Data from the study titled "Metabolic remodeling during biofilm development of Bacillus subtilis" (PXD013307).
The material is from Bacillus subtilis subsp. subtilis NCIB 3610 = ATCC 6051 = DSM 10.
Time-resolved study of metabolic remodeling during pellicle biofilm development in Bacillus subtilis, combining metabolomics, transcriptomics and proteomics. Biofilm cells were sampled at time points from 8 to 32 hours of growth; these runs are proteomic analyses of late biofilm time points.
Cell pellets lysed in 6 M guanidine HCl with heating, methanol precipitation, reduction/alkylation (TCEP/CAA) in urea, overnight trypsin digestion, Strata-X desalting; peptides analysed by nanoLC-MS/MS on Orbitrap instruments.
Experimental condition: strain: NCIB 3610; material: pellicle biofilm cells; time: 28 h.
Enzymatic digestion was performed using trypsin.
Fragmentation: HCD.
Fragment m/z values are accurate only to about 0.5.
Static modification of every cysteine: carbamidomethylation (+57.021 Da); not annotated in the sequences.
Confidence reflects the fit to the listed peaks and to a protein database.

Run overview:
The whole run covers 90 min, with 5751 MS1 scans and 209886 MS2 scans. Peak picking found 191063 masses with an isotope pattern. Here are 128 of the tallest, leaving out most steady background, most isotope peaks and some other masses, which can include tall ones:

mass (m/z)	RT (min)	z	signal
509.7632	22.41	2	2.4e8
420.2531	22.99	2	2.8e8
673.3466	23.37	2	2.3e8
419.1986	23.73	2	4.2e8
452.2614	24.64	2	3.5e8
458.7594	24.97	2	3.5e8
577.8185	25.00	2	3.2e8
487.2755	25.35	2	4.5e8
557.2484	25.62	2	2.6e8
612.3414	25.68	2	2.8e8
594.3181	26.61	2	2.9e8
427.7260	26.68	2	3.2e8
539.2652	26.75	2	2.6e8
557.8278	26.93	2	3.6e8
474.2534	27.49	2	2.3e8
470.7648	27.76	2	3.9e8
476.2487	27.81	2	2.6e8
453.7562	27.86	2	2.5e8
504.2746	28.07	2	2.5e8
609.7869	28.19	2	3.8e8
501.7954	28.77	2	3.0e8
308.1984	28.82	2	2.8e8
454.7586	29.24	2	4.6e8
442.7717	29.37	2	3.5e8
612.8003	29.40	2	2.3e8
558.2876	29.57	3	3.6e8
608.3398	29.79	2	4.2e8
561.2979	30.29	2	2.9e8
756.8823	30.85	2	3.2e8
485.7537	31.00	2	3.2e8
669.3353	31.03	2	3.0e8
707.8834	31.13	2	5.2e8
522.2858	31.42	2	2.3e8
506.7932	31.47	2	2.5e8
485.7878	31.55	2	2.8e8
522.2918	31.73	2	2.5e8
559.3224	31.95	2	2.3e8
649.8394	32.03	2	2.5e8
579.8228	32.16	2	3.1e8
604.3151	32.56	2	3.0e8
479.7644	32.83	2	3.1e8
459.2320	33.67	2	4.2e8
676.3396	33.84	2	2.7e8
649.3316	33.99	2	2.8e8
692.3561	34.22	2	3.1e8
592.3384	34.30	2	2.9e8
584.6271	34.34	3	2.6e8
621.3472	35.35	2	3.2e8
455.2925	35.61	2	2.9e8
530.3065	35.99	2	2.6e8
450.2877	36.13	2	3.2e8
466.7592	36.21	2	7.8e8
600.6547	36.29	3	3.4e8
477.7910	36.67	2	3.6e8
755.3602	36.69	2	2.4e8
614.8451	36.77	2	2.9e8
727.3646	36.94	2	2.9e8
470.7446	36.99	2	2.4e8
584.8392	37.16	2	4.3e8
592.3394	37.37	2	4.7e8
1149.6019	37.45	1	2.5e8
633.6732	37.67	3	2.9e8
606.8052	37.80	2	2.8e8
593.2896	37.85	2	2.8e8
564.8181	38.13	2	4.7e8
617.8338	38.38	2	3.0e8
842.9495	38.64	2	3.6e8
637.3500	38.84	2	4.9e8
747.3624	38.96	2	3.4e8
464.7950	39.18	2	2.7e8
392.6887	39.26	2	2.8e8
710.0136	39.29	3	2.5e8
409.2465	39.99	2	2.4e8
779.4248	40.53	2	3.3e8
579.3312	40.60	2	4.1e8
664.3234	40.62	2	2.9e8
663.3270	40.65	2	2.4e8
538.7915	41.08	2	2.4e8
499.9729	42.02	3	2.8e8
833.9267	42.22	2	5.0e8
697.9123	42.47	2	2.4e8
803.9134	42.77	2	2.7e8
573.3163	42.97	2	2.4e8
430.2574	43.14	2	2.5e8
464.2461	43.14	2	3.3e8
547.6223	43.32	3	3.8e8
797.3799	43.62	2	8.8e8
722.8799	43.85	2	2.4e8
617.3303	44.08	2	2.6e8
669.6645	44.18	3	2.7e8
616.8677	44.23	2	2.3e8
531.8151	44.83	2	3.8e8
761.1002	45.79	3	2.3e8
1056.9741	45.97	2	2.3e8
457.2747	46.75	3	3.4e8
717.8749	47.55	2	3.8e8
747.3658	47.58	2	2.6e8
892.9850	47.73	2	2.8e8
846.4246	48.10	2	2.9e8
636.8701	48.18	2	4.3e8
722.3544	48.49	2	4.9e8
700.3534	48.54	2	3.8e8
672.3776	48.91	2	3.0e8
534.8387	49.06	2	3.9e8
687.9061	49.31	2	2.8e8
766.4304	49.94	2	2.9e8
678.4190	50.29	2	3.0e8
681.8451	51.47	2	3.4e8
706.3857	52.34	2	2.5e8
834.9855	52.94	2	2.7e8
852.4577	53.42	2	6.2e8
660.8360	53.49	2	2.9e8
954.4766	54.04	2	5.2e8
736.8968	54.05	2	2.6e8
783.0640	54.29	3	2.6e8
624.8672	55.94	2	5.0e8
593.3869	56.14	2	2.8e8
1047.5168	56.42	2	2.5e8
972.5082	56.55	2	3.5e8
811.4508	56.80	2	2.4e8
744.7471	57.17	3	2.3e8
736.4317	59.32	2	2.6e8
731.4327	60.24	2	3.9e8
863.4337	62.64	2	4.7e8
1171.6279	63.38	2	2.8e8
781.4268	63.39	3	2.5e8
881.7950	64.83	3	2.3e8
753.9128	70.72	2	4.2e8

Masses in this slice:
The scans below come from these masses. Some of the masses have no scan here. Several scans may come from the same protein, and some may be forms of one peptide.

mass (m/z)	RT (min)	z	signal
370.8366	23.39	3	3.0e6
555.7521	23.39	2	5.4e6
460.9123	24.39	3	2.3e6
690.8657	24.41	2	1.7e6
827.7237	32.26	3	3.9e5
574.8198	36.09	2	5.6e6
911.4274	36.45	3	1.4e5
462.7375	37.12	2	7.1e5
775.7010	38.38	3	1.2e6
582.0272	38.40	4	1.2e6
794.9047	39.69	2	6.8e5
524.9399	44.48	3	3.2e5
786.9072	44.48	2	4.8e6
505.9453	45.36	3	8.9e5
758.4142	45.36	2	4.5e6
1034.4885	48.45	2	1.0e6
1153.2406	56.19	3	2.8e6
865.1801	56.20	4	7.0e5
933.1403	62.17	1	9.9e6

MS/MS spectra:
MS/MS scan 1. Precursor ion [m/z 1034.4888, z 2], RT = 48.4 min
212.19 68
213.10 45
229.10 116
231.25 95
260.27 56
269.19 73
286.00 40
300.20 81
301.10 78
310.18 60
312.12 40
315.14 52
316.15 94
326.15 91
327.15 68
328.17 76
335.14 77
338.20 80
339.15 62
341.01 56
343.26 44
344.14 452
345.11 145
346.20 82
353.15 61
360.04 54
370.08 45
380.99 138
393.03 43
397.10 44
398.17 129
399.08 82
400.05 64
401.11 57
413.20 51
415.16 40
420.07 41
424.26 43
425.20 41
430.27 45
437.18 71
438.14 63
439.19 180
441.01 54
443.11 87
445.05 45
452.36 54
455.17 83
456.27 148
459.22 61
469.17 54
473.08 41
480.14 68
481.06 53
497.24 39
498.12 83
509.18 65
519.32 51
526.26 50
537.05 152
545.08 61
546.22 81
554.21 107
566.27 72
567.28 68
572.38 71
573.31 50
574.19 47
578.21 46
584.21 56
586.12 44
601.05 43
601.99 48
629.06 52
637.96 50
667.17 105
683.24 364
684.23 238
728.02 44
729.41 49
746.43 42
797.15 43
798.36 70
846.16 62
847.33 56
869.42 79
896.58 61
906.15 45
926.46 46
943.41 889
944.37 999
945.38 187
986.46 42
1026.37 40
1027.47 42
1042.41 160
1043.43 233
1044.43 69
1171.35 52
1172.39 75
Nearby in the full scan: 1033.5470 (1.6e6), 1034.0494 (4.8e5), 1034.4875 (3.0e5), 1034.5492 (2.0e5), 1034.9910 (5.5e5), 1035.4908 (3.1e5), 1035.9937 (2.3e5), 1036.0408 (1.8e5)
Peptide: DDIVEGPNGEVPYPFTYR
Posterior probability: 0.99
Interpreted peaks: y2 at 338.20; y3 at 439.19; y5 at 683.24; y7 at 943.41; y8 at 1042.41; b2 at 231.25; b3 at 344.14; b4 at 443.11; b10 at 1026.37; b3-H2O at 326.15; b5-H2O at 554.21; a3 at 316.15; a4 at 415.16

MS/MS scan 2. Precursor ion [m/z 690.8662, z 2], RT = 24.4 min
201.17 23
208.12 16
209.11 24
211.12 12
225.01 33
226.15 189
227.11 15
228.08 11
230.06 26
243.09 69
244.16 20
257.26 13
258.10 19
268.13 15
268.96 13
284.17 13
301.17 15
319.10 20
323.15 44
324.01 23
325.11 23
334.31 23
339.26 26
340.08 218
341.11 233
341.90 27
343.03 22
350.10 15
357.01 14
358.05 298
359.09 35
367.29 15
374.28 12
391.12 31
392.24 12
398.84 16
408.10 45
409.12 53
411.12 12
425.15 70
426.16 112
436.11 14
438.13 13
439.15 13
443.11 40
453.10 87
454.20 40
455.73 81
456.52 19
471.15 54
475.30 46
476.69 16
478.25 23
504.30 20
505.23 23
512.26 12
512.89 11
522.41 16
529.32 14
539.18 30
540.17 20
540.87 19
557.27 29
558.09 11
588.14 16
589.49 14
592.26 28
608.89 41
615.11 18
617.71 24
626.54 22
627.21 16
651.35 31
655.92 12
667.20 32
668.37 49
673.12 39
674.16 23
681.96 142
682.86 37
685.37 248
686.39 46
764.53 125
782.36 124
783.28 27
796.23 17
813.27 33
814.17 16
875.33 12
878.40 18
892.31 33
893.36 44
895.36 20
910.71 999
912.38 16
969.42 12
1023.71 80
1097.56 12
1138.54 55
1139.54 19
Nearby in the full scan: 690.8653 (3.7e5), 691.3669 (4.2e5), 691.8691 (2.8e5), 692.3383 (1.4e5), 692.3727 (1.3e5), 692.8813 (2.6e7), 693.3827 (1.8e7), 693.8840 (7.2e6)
Peptide: QNDIPQPIRGDK
Posterior probability: 0.99
Interpreted peaks: y4 at 475.30; y6 at 685.37; y8 at 910.71; y8(2+) at 455.73; y9 at 1023.71; y10 at 1138.54; b2 at 243.09; b3 at 358.05; b4 at 471.15; y8-NH3 at 893.36; b2-H2O at 225.01; b2-NH3 at 226.15; b3-H2O at 340.08; b3-NH3 at 341.11; b4-H2O at 453.10; a4 at 443.11; precursor-H2O(2+) at 681.96; b3 isotope at 359.09; y6 isotope at 686.39; y10 isotope at 1139.54

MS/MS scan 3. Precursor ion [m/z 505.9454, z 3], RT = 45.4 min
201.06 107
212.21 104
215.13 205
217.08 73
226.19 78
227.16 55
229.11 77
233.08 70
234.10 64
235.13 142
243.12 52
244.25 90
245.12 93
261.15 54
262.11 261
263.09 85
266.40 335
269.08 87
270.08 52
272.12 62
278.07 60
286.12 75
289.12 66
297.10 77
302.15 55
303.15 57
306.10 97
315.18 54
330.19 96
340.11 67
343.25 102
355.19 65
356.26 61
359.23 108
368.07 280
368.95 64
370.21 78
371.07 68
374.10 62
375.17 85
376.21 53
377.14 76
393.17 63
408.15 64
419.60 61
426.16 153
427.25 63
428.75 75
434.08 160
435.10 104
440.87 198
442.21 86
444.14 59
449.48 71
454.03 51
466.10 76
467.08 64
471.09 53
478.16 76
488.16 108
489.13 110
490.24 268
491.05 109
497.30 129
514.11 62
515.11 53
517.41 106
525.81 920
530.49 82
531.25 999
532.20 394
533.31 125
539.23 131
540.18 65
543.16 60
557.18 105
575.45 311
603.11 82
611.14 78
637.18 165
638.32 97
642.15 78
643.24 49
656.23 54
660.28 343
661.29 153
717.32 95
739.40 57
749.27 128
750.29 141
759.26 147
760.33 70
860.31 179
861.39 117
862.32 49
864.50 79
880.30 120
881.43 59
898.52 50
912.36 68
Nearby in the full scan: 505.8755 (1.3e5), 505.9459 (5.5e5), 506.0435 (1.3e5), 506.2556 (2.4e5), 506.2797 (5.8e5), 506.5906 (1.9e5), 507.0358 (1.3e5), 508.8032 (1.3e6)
Peptide: TIASALVTVEPGAMR
Posterior probability: 0.99
Interpreted peaks: y2 at 306.10; y3 at 377.14; y4 at 434.08; y5 at 531.25; y5(2+) at 266.40; y6 at 660.28; y7 at 759.26; y8 at 860.31; b2 at 215.13; b3 at 286.12; b5 at 444.14; b6 at 557.18; b7 at 656.23; b5-H2O at 426.16; b6-H2O at 539.23; y5 isotope at 532.20; y6 isotope at 661.29; y7 isotope at 760.33; y8 isotope at 861.39

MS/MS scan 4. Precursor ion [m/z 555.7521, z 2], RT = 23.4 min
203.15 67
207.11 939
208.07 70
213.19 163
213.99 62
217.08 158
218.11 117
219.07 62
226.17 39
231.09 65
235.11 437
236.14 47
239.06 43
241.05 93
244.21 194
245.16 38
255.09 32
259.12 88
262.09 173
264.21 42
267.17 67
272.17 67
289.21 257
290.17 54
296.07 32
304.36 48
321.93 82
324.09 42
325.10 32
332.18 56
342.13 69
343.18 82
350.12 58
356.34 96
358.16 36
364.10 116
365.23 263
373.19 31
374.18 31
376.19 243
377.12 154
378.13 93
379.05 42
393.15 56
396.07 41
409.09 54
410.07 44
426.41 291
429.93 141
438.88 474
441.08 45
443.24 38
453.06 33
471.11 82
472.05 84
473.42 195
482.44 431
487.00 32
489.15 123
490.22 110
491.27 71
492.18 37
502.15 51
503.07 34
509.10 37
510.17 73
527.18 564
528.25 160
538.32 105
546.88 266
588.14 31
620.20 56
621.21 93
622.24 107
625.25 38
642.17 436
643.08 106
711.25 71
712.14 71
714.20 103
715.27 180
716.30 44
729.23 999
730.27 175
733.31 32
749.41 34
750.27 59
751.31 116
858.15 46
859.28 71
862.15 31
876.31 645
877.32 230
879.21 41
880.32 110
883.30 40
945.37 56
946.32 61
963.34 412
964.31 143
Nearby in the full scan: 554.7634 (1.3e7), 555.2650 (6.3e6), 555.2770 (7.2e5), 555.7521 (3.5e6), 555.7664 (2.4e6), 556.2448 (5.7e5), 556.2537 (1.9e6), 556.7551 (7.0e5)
Peptide: FSFSDTHNR
Posterior probability: 0.99
Interpreted peaks: y2 at 289.21; y4 at 527.18; y5 at 642.17; y6 at 729.23; y6(2+) at 365.23; y7 at 876.31; y7(2+) at 438.88; y8 at 963.34; y8(2+) at 482.44; b2 at 235.11; y3-NH3 at 409.09; y4-NH3 at 510.17; y6-H2O at 711.25; y7-NH3 at 859.28; y8-H2O at 945.37; y8-NH3 at 946.32; b2-H2O at 217.08; b3-H2O at 364.10; a2 at 207.11; precursor-H2O(2+) at 546.88; y4 isotope at 528.25; y5 isotope at 643.08; y6 isotope at 730.27; y7 isotope at 877.32; y8 isotope at 964.31

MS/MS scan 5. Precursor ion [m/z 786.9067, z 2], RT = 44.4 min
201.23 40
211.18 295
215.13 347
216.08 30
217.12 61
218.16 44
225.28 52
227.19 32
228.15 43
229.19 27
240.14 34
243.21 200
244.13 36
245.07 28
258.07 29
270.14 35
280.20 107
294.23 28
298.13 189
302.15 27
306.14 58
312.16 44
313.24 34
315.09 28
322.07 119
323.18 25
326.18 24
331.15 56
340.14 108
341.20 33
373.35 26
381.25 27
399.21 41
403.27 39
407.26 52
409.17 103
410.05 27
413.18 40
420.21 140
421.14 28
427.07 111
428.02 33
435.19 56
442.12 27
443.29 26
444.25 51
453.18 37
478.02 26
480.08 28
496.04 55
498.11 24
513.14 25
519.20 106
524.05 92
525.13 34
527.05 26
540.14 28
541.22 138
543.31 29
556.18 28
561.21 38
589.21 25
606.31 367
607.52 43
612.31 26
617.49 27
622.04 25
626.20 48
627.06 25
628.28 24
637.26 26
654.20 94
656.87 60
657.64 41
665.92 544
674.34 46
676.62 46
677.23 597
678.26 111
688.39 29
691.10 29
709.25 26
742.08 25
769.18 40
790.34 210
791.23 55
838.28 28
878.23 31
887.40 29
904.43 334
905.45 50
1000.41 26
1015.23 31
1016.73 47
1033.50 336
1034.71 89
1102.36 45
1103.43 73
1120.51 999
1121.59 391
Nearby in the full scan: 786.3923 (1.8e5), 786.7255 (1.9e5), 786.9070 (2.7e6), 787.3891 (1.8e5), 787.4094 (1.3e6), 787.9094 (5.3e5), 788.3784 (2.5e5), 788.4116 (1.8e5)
Peptide: ELPISENLASVNMR
Posterior probability: 0.99
Interpreted peaks: y2 at 306.14; y3 at 420.21; y4 at 519.20; y5 at 606.31; y6 at 677.23; y7 at 790.34; y8 at 904.43; y9 at 1033.50; y10 at 1120.51; y12(2+) at 665.92; b2 at 243.21; b3 at 340.14; y5-NH3 at 589.21; y8-NH3 at 887.40; b3-H2O at 322.07; b4-H2O at 435.19; a2 at 215.13; a3 at 312.16; y3 isotope at 421.14; y6 isotope at 678.26; y7 isotope at 791.23; y8 isotope at 905.45; y10 isotope at 1121.59

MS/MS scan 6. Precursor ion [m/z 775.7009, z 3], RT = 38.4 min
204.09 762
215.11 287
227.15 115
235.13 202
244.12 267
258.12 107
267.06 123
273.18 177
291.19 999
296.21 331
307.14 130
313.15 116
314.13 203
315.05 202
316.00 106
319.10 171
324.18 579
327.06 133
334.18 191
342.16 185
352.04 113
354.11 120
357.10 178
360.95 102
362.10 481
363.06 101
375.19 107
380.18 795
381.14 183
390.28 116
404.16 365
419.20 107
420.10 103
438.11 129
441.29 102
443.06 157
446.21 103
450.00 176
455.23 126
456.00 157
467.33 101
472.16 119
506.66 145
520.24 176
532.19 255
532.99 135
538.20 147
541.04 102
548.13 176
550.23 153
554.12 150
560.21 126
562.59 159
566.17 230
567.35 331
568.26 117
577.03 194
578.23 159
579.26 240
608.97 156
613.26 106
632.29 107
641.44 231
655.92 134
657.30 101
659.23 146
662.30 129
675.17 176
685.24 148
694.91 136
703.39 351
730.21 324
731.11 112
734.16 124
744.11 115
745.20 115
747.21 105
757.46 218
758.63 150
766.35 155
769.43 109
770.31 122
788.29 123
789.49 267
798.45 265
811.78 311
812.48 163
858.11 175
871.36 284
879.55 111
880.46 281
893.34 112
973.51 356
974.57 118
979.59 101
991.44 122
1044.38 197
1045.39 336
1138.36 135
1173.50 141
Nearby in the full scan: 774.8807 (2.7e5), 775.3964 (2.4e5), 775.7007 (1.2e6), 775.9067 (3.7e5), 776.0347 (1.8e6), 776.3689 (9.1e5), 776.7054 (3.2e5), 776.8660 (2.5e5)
Peptide: ELHWHPNTHEWQYYISGK
Posterior probability: 0.99
Interpreted peaks: y2 at 204.09; y3 at 291.19; y4 at 404.16; y5 at 567.35; y6 at 730.21; y8 at 1044.38; y9 at 1173.50; y10(2+) at 655.92; y13(2+) at 811.78; y15(2+) at 973.51; b3 at 380.18; b4 at 566.17; b5 at 703.39; b9(2+) at 577.03; b12(2+) at 798.45; b3-H2O at 362.10; a2 at 215.11; b10(2+) or b14(3+) at 641.44; b3-H2O isotope at 363.06; b3 isotope at 381.14; y5 isotope at 568.26; y6 isotope at 731.11

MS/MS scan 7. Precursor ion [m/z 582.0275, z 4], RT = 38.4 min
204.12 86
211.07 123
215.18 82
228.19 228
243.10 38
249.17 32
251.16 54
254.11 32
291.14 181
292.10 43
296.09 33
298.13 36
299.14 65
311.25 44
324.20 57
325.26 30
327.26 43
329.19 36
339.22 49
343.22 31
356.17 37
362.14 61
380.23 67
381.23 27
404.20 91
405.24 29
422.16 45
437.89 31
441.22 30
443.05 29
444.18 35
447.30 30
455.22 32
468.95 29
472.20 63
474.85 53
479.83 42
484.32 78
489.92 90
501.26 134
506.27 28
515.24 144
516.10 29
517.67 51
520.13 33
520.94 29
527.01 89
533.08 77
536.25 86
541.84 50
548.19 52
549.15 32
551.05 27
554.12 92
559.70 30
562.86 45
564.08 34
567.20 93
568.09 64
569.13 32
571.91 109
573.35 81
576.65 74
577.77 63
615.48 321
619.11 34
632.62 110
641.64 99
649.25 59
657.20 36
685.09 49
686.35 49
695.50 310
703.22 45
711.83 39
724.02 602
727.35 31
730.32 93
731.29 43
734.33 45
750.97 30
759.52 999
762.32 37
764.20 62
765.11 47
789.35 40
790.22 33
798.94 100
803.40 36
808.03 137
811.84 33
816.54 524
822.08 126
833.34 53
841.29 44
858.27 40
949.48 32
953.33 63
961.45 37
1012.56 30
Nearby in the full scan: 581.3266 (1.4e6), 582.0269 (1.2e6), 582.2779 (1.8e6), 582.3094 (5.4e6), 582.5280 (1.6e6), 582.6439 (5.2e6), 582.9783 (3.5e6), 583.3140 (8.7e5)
The same neutral mass as scan 6, at another charge and at about the same time. Shared peaks include that scan's b3, b5, y2, y3, y4, y5 and y6.
Peptide: ELHWHPNTHEWQYYISGK
Posterior probability: 0.99
Interpreted peaks: y2 at 204.12; y3 at 291.14; y4 at 404.20; y5 at 567.20; y6 at 730.32; b2 at 243.10; b3 at 380.23; b5 at 703.22; b11(3+) at 489.92; b3-H2O at 362.14; b4-H2O at 548.19; a2 at 215.18; b10(2+) or b14(3+) at 641.64; y4 isotope at 405.24; y6 isotope at 731.29

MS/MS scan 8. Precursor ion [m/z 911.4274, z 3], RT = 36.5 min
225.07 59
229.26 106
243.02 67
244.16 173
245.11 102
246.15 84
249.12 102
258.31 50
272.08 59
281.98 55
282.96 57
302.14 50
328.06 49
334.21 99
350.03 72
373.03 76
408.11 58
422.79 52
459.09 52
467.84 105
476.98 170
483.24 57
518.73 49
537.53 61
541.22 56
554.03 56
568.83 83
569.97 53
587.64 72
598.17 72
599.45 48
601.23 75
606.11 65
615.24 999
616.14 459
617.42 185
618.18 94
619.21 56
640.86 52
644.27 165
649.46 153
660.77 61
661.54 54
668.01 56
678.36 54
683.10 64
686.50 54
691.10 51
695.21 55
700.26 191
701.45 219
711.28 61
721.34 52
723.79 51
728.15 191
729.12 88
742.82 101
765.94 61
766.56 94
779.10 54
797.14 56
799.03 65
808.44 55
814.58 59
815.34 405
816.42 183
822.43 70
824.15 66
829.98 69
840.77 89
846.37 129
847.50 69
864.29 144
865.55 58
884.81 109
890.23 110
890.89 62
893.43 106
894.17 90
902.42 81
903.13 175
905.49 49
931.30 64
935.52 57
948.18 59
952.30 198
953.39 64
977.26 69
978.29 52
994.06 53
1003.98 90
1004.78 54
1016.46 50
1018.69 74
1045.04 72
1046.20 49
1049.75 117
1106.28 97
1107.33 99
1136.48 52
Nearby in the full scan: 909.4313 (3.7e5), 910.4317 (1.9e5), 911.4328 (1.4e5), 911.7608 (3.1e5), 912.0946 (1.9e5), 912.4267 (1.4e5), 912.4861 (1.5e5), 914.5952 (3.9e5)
Peptide: no confident match

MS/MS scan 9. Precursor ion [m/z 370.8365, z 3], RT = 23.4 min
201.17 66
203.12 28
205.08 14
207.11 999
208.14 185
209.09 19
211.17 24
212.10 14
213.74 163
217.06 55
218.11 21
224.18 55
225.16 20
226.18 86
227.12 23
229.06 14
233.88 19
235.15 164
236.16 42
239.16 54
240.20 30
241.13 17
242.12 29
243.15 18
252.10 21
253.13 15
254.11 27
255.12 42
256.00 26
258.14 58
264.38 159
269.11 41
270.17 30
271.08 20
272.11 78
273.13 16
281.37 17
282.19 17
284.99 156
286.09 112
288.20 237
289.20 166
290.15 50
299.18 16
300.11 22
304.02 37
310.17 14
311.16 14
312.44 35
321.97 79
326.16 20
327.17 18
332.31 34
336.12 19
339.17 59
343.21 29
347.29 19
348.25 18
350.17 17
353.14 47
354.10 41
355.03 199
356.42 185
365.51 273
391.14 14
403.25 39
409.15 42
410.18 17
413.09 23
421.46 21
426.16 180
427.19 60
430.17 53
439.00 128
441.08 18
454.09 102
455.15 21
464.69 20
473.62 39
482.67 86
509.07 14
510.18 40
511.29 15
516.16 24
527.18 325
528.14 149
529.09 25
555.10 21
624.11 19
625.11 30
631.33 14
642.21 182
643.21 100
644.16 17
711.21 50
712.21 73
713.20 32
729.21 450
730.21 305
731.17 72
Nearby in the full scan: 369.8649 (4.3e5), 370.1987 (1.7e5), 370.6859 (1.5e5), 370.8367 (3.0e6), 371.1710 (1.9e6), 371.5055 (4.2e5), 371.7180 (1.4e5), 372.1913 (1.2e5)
The same neutral mass as scan 4, in a different charge state and at about the same time. Shared peaks include that scan's y4, y5, y6, y7(2+) and y8(2+).
Peptide: FSFSDTHNR
Posterior probability: 0.99
Interpreted peaks: y3 at 426.16; y3(2+) at 213.74; y4 at 527.18; y4(2+) at 264.38; y5 at 642.21; y6 at 729.21; y7(2+) at 439.00; y8(2+) at 482.67; b2-H2O at 217.06; b4-H2O(2+) at 226.18; a2 at 207.11; b4(2+) or b2 at 235.15; y3 isotope at 427.19; y4 isotope at 528.14; y5 isotope at 643.21

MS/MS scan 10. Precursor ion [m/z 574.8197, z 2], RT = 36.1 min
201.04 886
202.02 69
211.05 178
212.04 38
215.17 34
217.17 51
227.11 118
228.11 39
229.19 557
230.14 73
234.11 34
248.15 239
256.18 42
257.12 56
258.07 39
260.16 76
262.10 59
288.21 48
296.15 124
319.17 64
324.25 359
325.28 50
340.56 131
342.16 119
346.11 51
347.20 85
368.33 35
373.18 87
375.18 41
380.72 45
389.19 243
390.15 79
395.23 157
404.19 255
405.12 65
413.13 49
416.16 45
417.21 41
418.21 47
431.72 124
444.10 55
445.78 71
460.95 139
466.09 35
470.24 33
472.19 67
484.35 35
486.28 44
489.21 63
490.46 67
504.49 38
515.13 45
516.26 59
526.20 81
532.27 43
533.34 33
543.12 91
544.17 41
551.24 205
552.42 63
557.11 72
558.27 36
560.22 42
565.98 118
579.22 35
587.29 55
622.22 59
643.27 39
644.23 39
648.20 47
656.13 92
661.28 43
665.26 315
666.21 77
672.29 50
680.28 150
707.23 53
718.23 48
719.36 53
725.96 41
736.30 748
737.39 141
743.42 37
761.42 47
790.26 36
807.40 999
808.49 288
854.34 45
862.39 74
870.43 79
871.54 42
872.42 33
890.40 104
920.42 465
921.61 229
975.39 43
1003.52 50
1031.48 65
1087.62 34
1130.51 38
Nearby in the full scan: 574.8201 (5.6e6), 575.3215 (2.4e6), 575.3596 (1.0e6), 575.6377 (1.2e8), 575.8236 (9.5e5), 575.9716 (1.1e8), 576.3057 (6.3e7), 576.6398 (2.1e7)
Peptide: EVIAANFGVTK
Posterior probability: 0.99
Interpreted peaks: y2 at 248.15; y3 at 347.20; y4 at 404.19; y5 at 551.24; y6 at 665.26; y7 at 736.30; y8 at 807.40; y9 at 920.42; y9(2+) at 460.95; b2 at 229.19; b3 at 342.16; b4 at 413.13; b5 at 484.35; y7-NH3 at 719.36; b2-H2O at 211.05; a2 at 201.04; y6-H2O(2+) or b3-H2O at 324.25; b4-H2O or y8-H2O(2+) at 395.23; precursor-H2O(2+) at 565.98; y4 isotope at 405.12; y5 isotope at 552.42; y6 isotope at 666.21; y7 isotope at 737.39; y8 isotope at 808.49; y9 isotope at 921.61

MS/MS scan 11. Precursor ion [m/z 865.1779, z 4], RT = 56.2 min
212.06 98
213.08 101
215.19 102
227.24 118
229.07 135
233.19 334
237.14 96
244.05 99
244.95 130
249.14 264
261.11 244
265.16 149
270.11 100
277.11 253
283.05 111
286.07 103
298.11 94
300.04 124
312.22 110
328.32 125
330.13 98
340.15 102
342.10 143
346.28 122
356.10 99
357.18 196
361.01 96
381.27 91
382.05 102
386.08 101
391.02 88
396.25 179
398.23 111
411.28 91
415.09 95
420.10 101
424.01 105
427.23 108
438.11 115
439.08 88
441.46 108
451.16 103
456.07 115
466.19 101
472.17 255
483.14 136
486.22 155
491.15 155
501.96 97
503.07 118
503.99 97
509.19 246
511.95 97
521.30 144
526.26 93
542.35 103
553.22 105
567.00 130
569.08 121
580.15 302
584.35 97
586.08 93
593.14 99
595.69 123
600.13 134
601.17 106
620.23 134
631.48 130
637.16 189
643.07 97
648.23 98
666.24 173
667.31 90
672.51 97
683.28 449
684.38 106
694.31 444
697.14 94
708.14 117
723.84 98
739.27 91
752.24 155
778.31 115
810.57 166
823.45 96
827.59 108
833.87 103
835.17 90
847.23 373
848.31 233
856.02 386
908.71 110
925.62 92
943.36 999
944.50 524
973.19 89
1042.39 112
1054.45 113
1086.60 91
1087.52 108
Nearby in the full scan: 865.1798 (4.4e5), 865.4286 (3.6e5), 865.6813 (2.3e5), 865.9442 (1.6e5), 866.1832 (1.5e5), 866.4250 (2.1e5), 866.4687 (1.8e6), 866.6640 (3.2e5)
Relative to scan 1, this peptide measures about 1389.72 Da heavier. Recurring here: that scan's y5, y7 and y8.
Peptide: YIFENQLPGSLKDDIVEGPNGEVPYPFTYR
Posterior probability: 0.90
Interpreted peaks: y5 at 683.28; y7 at 943.36; y8 at 1042.39; b2 at 277.11; b4 at 553.22; a2 at 249.14; y5 isotope at 684.38; y7 isotope at 944.50

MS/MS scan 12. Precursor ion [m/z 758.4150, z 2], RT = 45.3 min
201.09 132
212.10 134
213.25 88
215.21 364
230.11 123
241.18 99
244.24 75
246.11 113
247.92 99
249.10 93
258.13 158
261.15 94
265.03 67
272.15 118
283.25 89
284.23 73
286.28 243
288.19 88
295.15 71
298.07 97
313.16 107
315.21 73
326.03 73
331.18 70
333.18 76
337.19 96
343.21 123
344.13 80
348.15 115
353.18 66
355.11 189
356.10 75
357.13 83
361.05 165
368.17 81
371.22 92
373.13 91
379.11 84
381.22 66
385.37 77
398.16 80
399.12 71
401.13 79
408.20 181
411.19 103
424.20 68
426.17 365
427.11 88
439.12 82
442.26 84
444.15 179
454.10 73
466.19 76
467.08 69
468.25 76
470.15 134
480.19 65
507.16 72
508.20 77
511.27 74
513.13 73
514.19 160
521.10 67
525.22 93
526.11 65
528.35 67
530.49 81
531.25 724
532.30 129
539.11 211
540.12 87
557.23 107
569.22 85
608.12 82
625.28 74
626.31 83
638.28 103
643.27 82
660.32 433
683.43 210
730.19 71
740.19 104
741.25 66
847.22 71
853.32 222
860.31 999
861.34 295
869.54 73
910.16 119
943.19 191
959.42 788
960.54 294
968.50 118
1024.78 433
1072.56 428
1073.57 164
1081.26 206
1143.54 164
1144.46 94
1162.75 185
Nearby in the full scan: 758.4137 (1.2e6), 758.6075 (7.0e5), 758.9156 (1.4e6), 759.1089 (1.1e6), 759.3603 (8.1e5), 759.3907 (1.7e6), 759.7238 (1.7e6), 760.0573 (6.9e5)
The same neutral mass as scan 3, at another charge and at about the same time. Shared peaks include that scan's b2, b3, b5, b6, y5, y6 and y8.
Peptide: TIASALVTVEPGAMR
Posterior probability: 0.99
Interpreted peaks: y5 at 531.25; y6 at 660.32; y8 at 860.31; y9 at 959.42; y9(2+) at 480.19; y10 at 1072.56; y11 at 1143.54; b2 at 215.21; b3 at 286.28; b4 at 373.13; b5 at 444.15; b6 at 557.23; y2-H2O at 288.19; y5-NH3 at 514.19; y6-NH3 at 643.27; b4-H2O at 355.11; b5-H2O at 426.17; b7-H2O at 638.28; a3 at 258.13; b5-H2O isotope at 427.11; y5 isotope at 532.30; y8 isotope at 861.34; y9 isotope at 960.54; y10 isotope at 1073.57; y11 isotope at 1144.46

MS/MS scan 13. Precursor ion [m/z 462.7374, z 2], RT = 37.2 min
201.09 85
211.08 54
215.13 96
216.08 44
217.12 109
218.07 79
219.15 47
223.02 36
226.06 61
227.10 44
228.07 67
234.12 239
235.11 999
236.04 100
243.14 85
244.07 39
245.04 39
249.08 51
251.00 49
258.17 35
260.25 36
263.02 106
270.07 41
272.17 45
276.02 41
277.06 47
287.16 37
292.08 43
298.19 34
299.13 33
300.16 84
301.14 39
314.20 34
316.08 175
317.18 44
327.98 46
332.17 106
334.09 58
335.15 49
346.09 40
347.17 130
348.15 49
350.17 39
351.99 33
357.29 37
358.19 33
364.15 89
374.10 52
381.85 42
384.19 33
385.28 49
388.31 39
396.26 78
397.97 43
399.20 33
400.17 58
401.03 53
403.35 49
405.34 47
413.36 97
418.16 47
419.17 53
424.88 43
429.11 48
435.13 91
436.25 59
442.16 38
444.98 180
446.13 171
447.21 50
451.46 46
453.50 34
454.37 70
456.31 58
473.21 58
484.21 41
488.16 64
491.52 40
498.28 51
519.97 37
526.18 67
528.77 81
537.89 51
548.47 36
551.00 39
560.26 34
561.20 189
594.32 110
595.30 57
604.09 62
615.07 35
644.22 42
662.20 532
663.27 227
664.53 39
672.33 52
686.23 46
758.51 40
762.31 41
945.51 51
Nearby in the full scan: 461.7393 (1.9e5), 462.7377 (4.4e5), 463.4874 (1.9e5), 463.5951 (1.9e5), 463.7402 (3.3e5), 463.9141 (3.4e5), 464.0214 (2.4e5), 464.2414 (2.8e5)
Peptide: DFTDVLSK
Posterior probability: 0.99
Interpreted peaks: y2 at 234.12; y3 at 347.17; y5 at 561.20; y6 at 662.20; b2 at 263.02; b3 at 364.15; y2-NH3 at 217.12; b3-H2O at 346.09; b5-H2O at 560.26; a2 at 235.11; y6 isotope at 663.27

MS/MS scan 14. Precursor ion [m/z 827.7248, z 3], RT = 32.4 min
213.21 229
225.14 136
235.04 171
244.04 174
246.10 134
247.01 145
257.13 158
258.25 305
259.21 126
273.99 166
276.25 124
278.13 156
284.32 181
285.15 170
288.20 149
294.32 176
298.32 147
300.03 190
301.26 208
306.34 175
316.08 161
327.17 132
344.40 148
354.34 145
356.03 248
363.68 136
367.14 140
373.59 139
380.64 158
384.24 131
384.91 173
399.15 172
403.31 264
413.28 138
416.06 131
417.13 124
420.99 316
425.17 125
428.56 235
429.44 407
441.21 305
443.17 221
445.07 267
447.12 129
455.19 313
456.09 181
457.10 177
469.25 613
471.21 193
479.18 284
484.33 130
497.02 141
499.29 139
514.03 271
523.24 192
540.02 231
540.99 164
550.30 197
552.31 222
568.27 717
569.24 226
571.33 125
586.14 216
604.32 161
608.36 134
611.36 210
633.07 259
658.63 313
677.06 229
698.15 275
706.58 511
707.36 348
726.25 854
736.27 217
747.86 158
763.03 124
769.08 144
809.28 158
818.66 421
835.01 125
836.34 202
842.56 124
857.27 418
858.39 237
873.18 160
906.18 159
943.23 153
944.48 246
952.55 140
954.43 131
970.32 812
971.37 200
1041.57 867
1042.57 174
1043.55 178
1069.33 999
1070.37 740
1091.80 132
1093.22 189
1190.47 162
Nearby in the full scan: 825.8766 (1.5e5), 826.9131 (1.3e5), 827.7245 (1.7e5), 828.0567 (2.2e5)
Peptide: DRQNPDMLVPPETDHGTVSNMK
Posterior probability: 0.99
Interpreted peaks: y2 at 278.13; y4 at 479.18; y7 at 736.27; y12(2+) at 658.63; y13(2+) at 706.58; y19(2+) at 1041.57; b6 at 726.25; b6(2+) at 363.68; b7 at 857.27; b8 at 970.32; b9 at 1069.33; b17(2+) at 952.55; a2 at 244.04; b7 isotope at 858.39; b9 isotope at 1070.37

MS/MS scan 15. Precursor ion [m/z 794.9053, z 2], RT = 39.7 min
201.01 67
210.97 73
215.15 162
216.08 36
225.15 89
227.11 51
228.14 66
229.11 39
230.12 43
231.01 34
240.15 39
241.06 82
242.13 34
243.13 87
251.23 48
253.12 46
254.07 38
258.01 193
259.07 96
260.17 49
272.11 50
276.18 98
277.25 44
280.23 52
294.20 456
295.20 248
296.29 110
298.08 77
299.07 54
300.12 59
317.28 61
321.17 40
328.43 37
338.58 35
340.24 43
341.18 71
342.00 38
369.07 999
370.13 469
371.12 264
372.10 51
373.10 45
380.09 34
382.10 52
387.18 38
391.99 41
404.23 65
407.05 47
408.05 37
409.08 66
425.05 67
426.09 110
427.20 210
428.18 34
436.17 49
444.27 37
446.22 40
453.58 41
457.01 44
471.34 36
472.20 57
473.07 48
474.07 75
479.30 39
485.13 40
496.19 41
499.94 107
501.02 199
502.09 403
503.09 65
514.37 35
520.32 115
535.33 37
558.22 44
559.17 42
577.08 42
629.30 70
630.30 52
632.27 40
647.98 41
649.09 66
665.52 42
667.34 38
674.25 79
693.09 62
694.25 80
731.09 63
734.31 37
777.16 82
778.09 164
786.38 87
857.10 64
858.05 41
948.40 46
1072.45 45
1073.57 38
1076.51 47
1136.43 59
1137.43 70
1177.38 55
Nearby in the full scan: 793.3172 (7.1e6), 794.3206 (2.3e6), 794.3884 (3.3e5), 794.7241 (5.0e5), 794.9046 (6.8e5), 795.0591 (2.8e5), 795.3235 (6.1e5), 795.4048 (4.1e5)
Relative to scan 5, the neutral mass is about 16.00 Da heavier. Shared peaks include scan 5's b2 and b3. Shifted by that mass: that scan's y3 to 436.17, y4 to 535.33.
Peptide: ELPISENLASVNM(+15.99)R
Posterior probability: 0.90
Interpreted peaks: y3 at 436.17; y4 at 535.33; b2 at 243.13; b3 at 340.24; b2-H2O at 225.15; a2 at 215.15

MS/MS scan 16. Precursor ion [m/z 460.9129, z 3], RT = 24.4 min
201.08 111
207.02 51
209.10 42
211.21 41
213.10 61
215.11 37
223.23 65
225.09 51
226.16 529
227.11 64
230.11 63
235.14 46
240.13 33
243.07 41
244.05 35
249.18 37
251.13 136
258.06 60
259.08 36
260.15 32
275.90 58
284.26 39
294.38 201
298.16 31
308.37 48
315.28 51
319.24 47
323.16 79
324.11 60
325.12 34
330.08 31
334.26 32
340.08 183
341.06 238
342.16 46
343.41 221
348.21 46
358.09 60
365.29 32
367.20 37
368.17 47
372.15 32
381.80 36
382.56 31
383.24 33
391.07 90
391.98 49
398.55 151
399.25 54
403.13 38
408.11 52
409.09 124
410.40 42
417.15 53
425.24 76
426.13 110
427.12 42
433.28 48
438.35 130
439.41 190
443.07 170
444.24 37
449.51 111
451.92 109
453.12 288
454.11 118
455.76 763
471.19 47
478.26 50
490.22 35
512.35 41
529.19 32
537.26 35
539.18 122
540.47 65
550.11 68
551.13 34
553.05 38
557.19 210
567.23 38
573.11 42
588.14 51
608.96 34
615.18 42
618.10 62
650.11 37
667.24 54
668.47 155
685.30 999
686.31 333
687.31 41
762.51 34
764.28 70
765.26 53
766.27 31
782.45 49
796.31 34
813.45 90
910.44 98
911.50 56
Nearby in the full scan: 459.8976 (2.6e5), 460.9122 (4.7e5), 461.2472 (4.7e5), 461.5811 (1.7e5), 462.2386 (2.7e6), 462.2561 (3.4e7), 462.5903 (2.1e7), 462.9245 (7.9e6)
The same neutral mass as scan 2, at another charge and at about the same time. The peaks in common include scan 2's b2, b3, b4, y6, y8 and y8(2+).
Peptide: QNDIPQPIRGDK
Posterior probability: 0.99
Interpreted peaks: y6 at 685.30; y6(2+) at 343.41; y7 at 813.45; y8 at 910.44; y8(2+) at 455.76; b2 at 243.07; b3 at 358.09; b4 at 471.19; b2-NH3 at 226.16; b3-NH3 at 341.06; b4-H2O at 453.12; b4-H2O isotope at 454.11; y6 isotope at 686.31; y8 isotope at 911.50

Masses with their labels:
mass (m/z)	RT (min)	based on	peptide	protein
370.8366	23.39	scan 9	FSFSDTHNR	oxdC
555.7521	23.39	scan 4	FSFSDTHNR	oxdC
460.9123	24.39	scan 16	QNDIPQPIRGDK	oxdC
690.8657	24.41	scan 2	QNDIPQPIRGDK	oxdC
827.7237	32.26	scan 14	DRQNPDMLVPPETDHGTVSNMK	oxdC
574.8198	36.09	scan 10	EVIAANFGVTK	oxdC
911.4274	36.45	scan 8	not assigned	-
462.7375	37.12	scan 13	DFTDVLSK	oxdC
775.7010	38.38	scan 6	ELHWHPNTHEWQYYISGK	oxdC
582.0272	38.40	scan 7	ELHWHPNTHEWQYYISGK	oxdC
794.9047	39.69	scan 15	ELPISENLASVNM(+15.99)R	oxdC
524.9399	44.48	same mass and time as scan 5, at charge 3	ELPISENLASVNMR	oxdC
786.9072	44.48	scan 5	ELPISENLASVNMR	oxdC
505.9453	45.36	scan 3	TIASALVTVEPGAMR	oxdC
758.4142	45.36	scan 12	TIASALVTVEPGAMR	oxdC
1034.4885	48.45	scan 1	DDIVEGPNGEVPYPFTYR	oxdC
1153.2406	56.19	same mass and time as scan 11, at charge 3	YIFENQLPGSLKDDIVEGPNGEVPYPFTYR	oxdC
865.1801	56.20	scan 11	YIFENQLPGSLKDDIVEGPNGEVPYPFTYR	oxdC
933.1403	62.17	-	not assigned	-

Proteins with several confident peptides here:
- Scans 1, 2, 3, 4, 5, 6, 7, 9, 10, 11, 12, 13, 14, 15 and 16: 10 peptides of Oxalate decarboxylase OxdC (oxdC, O34714). These scans cover residues 4-15, 28-58, 72-85, 178-188, 200-229, 256-288 and 366-373 of its 385 residues.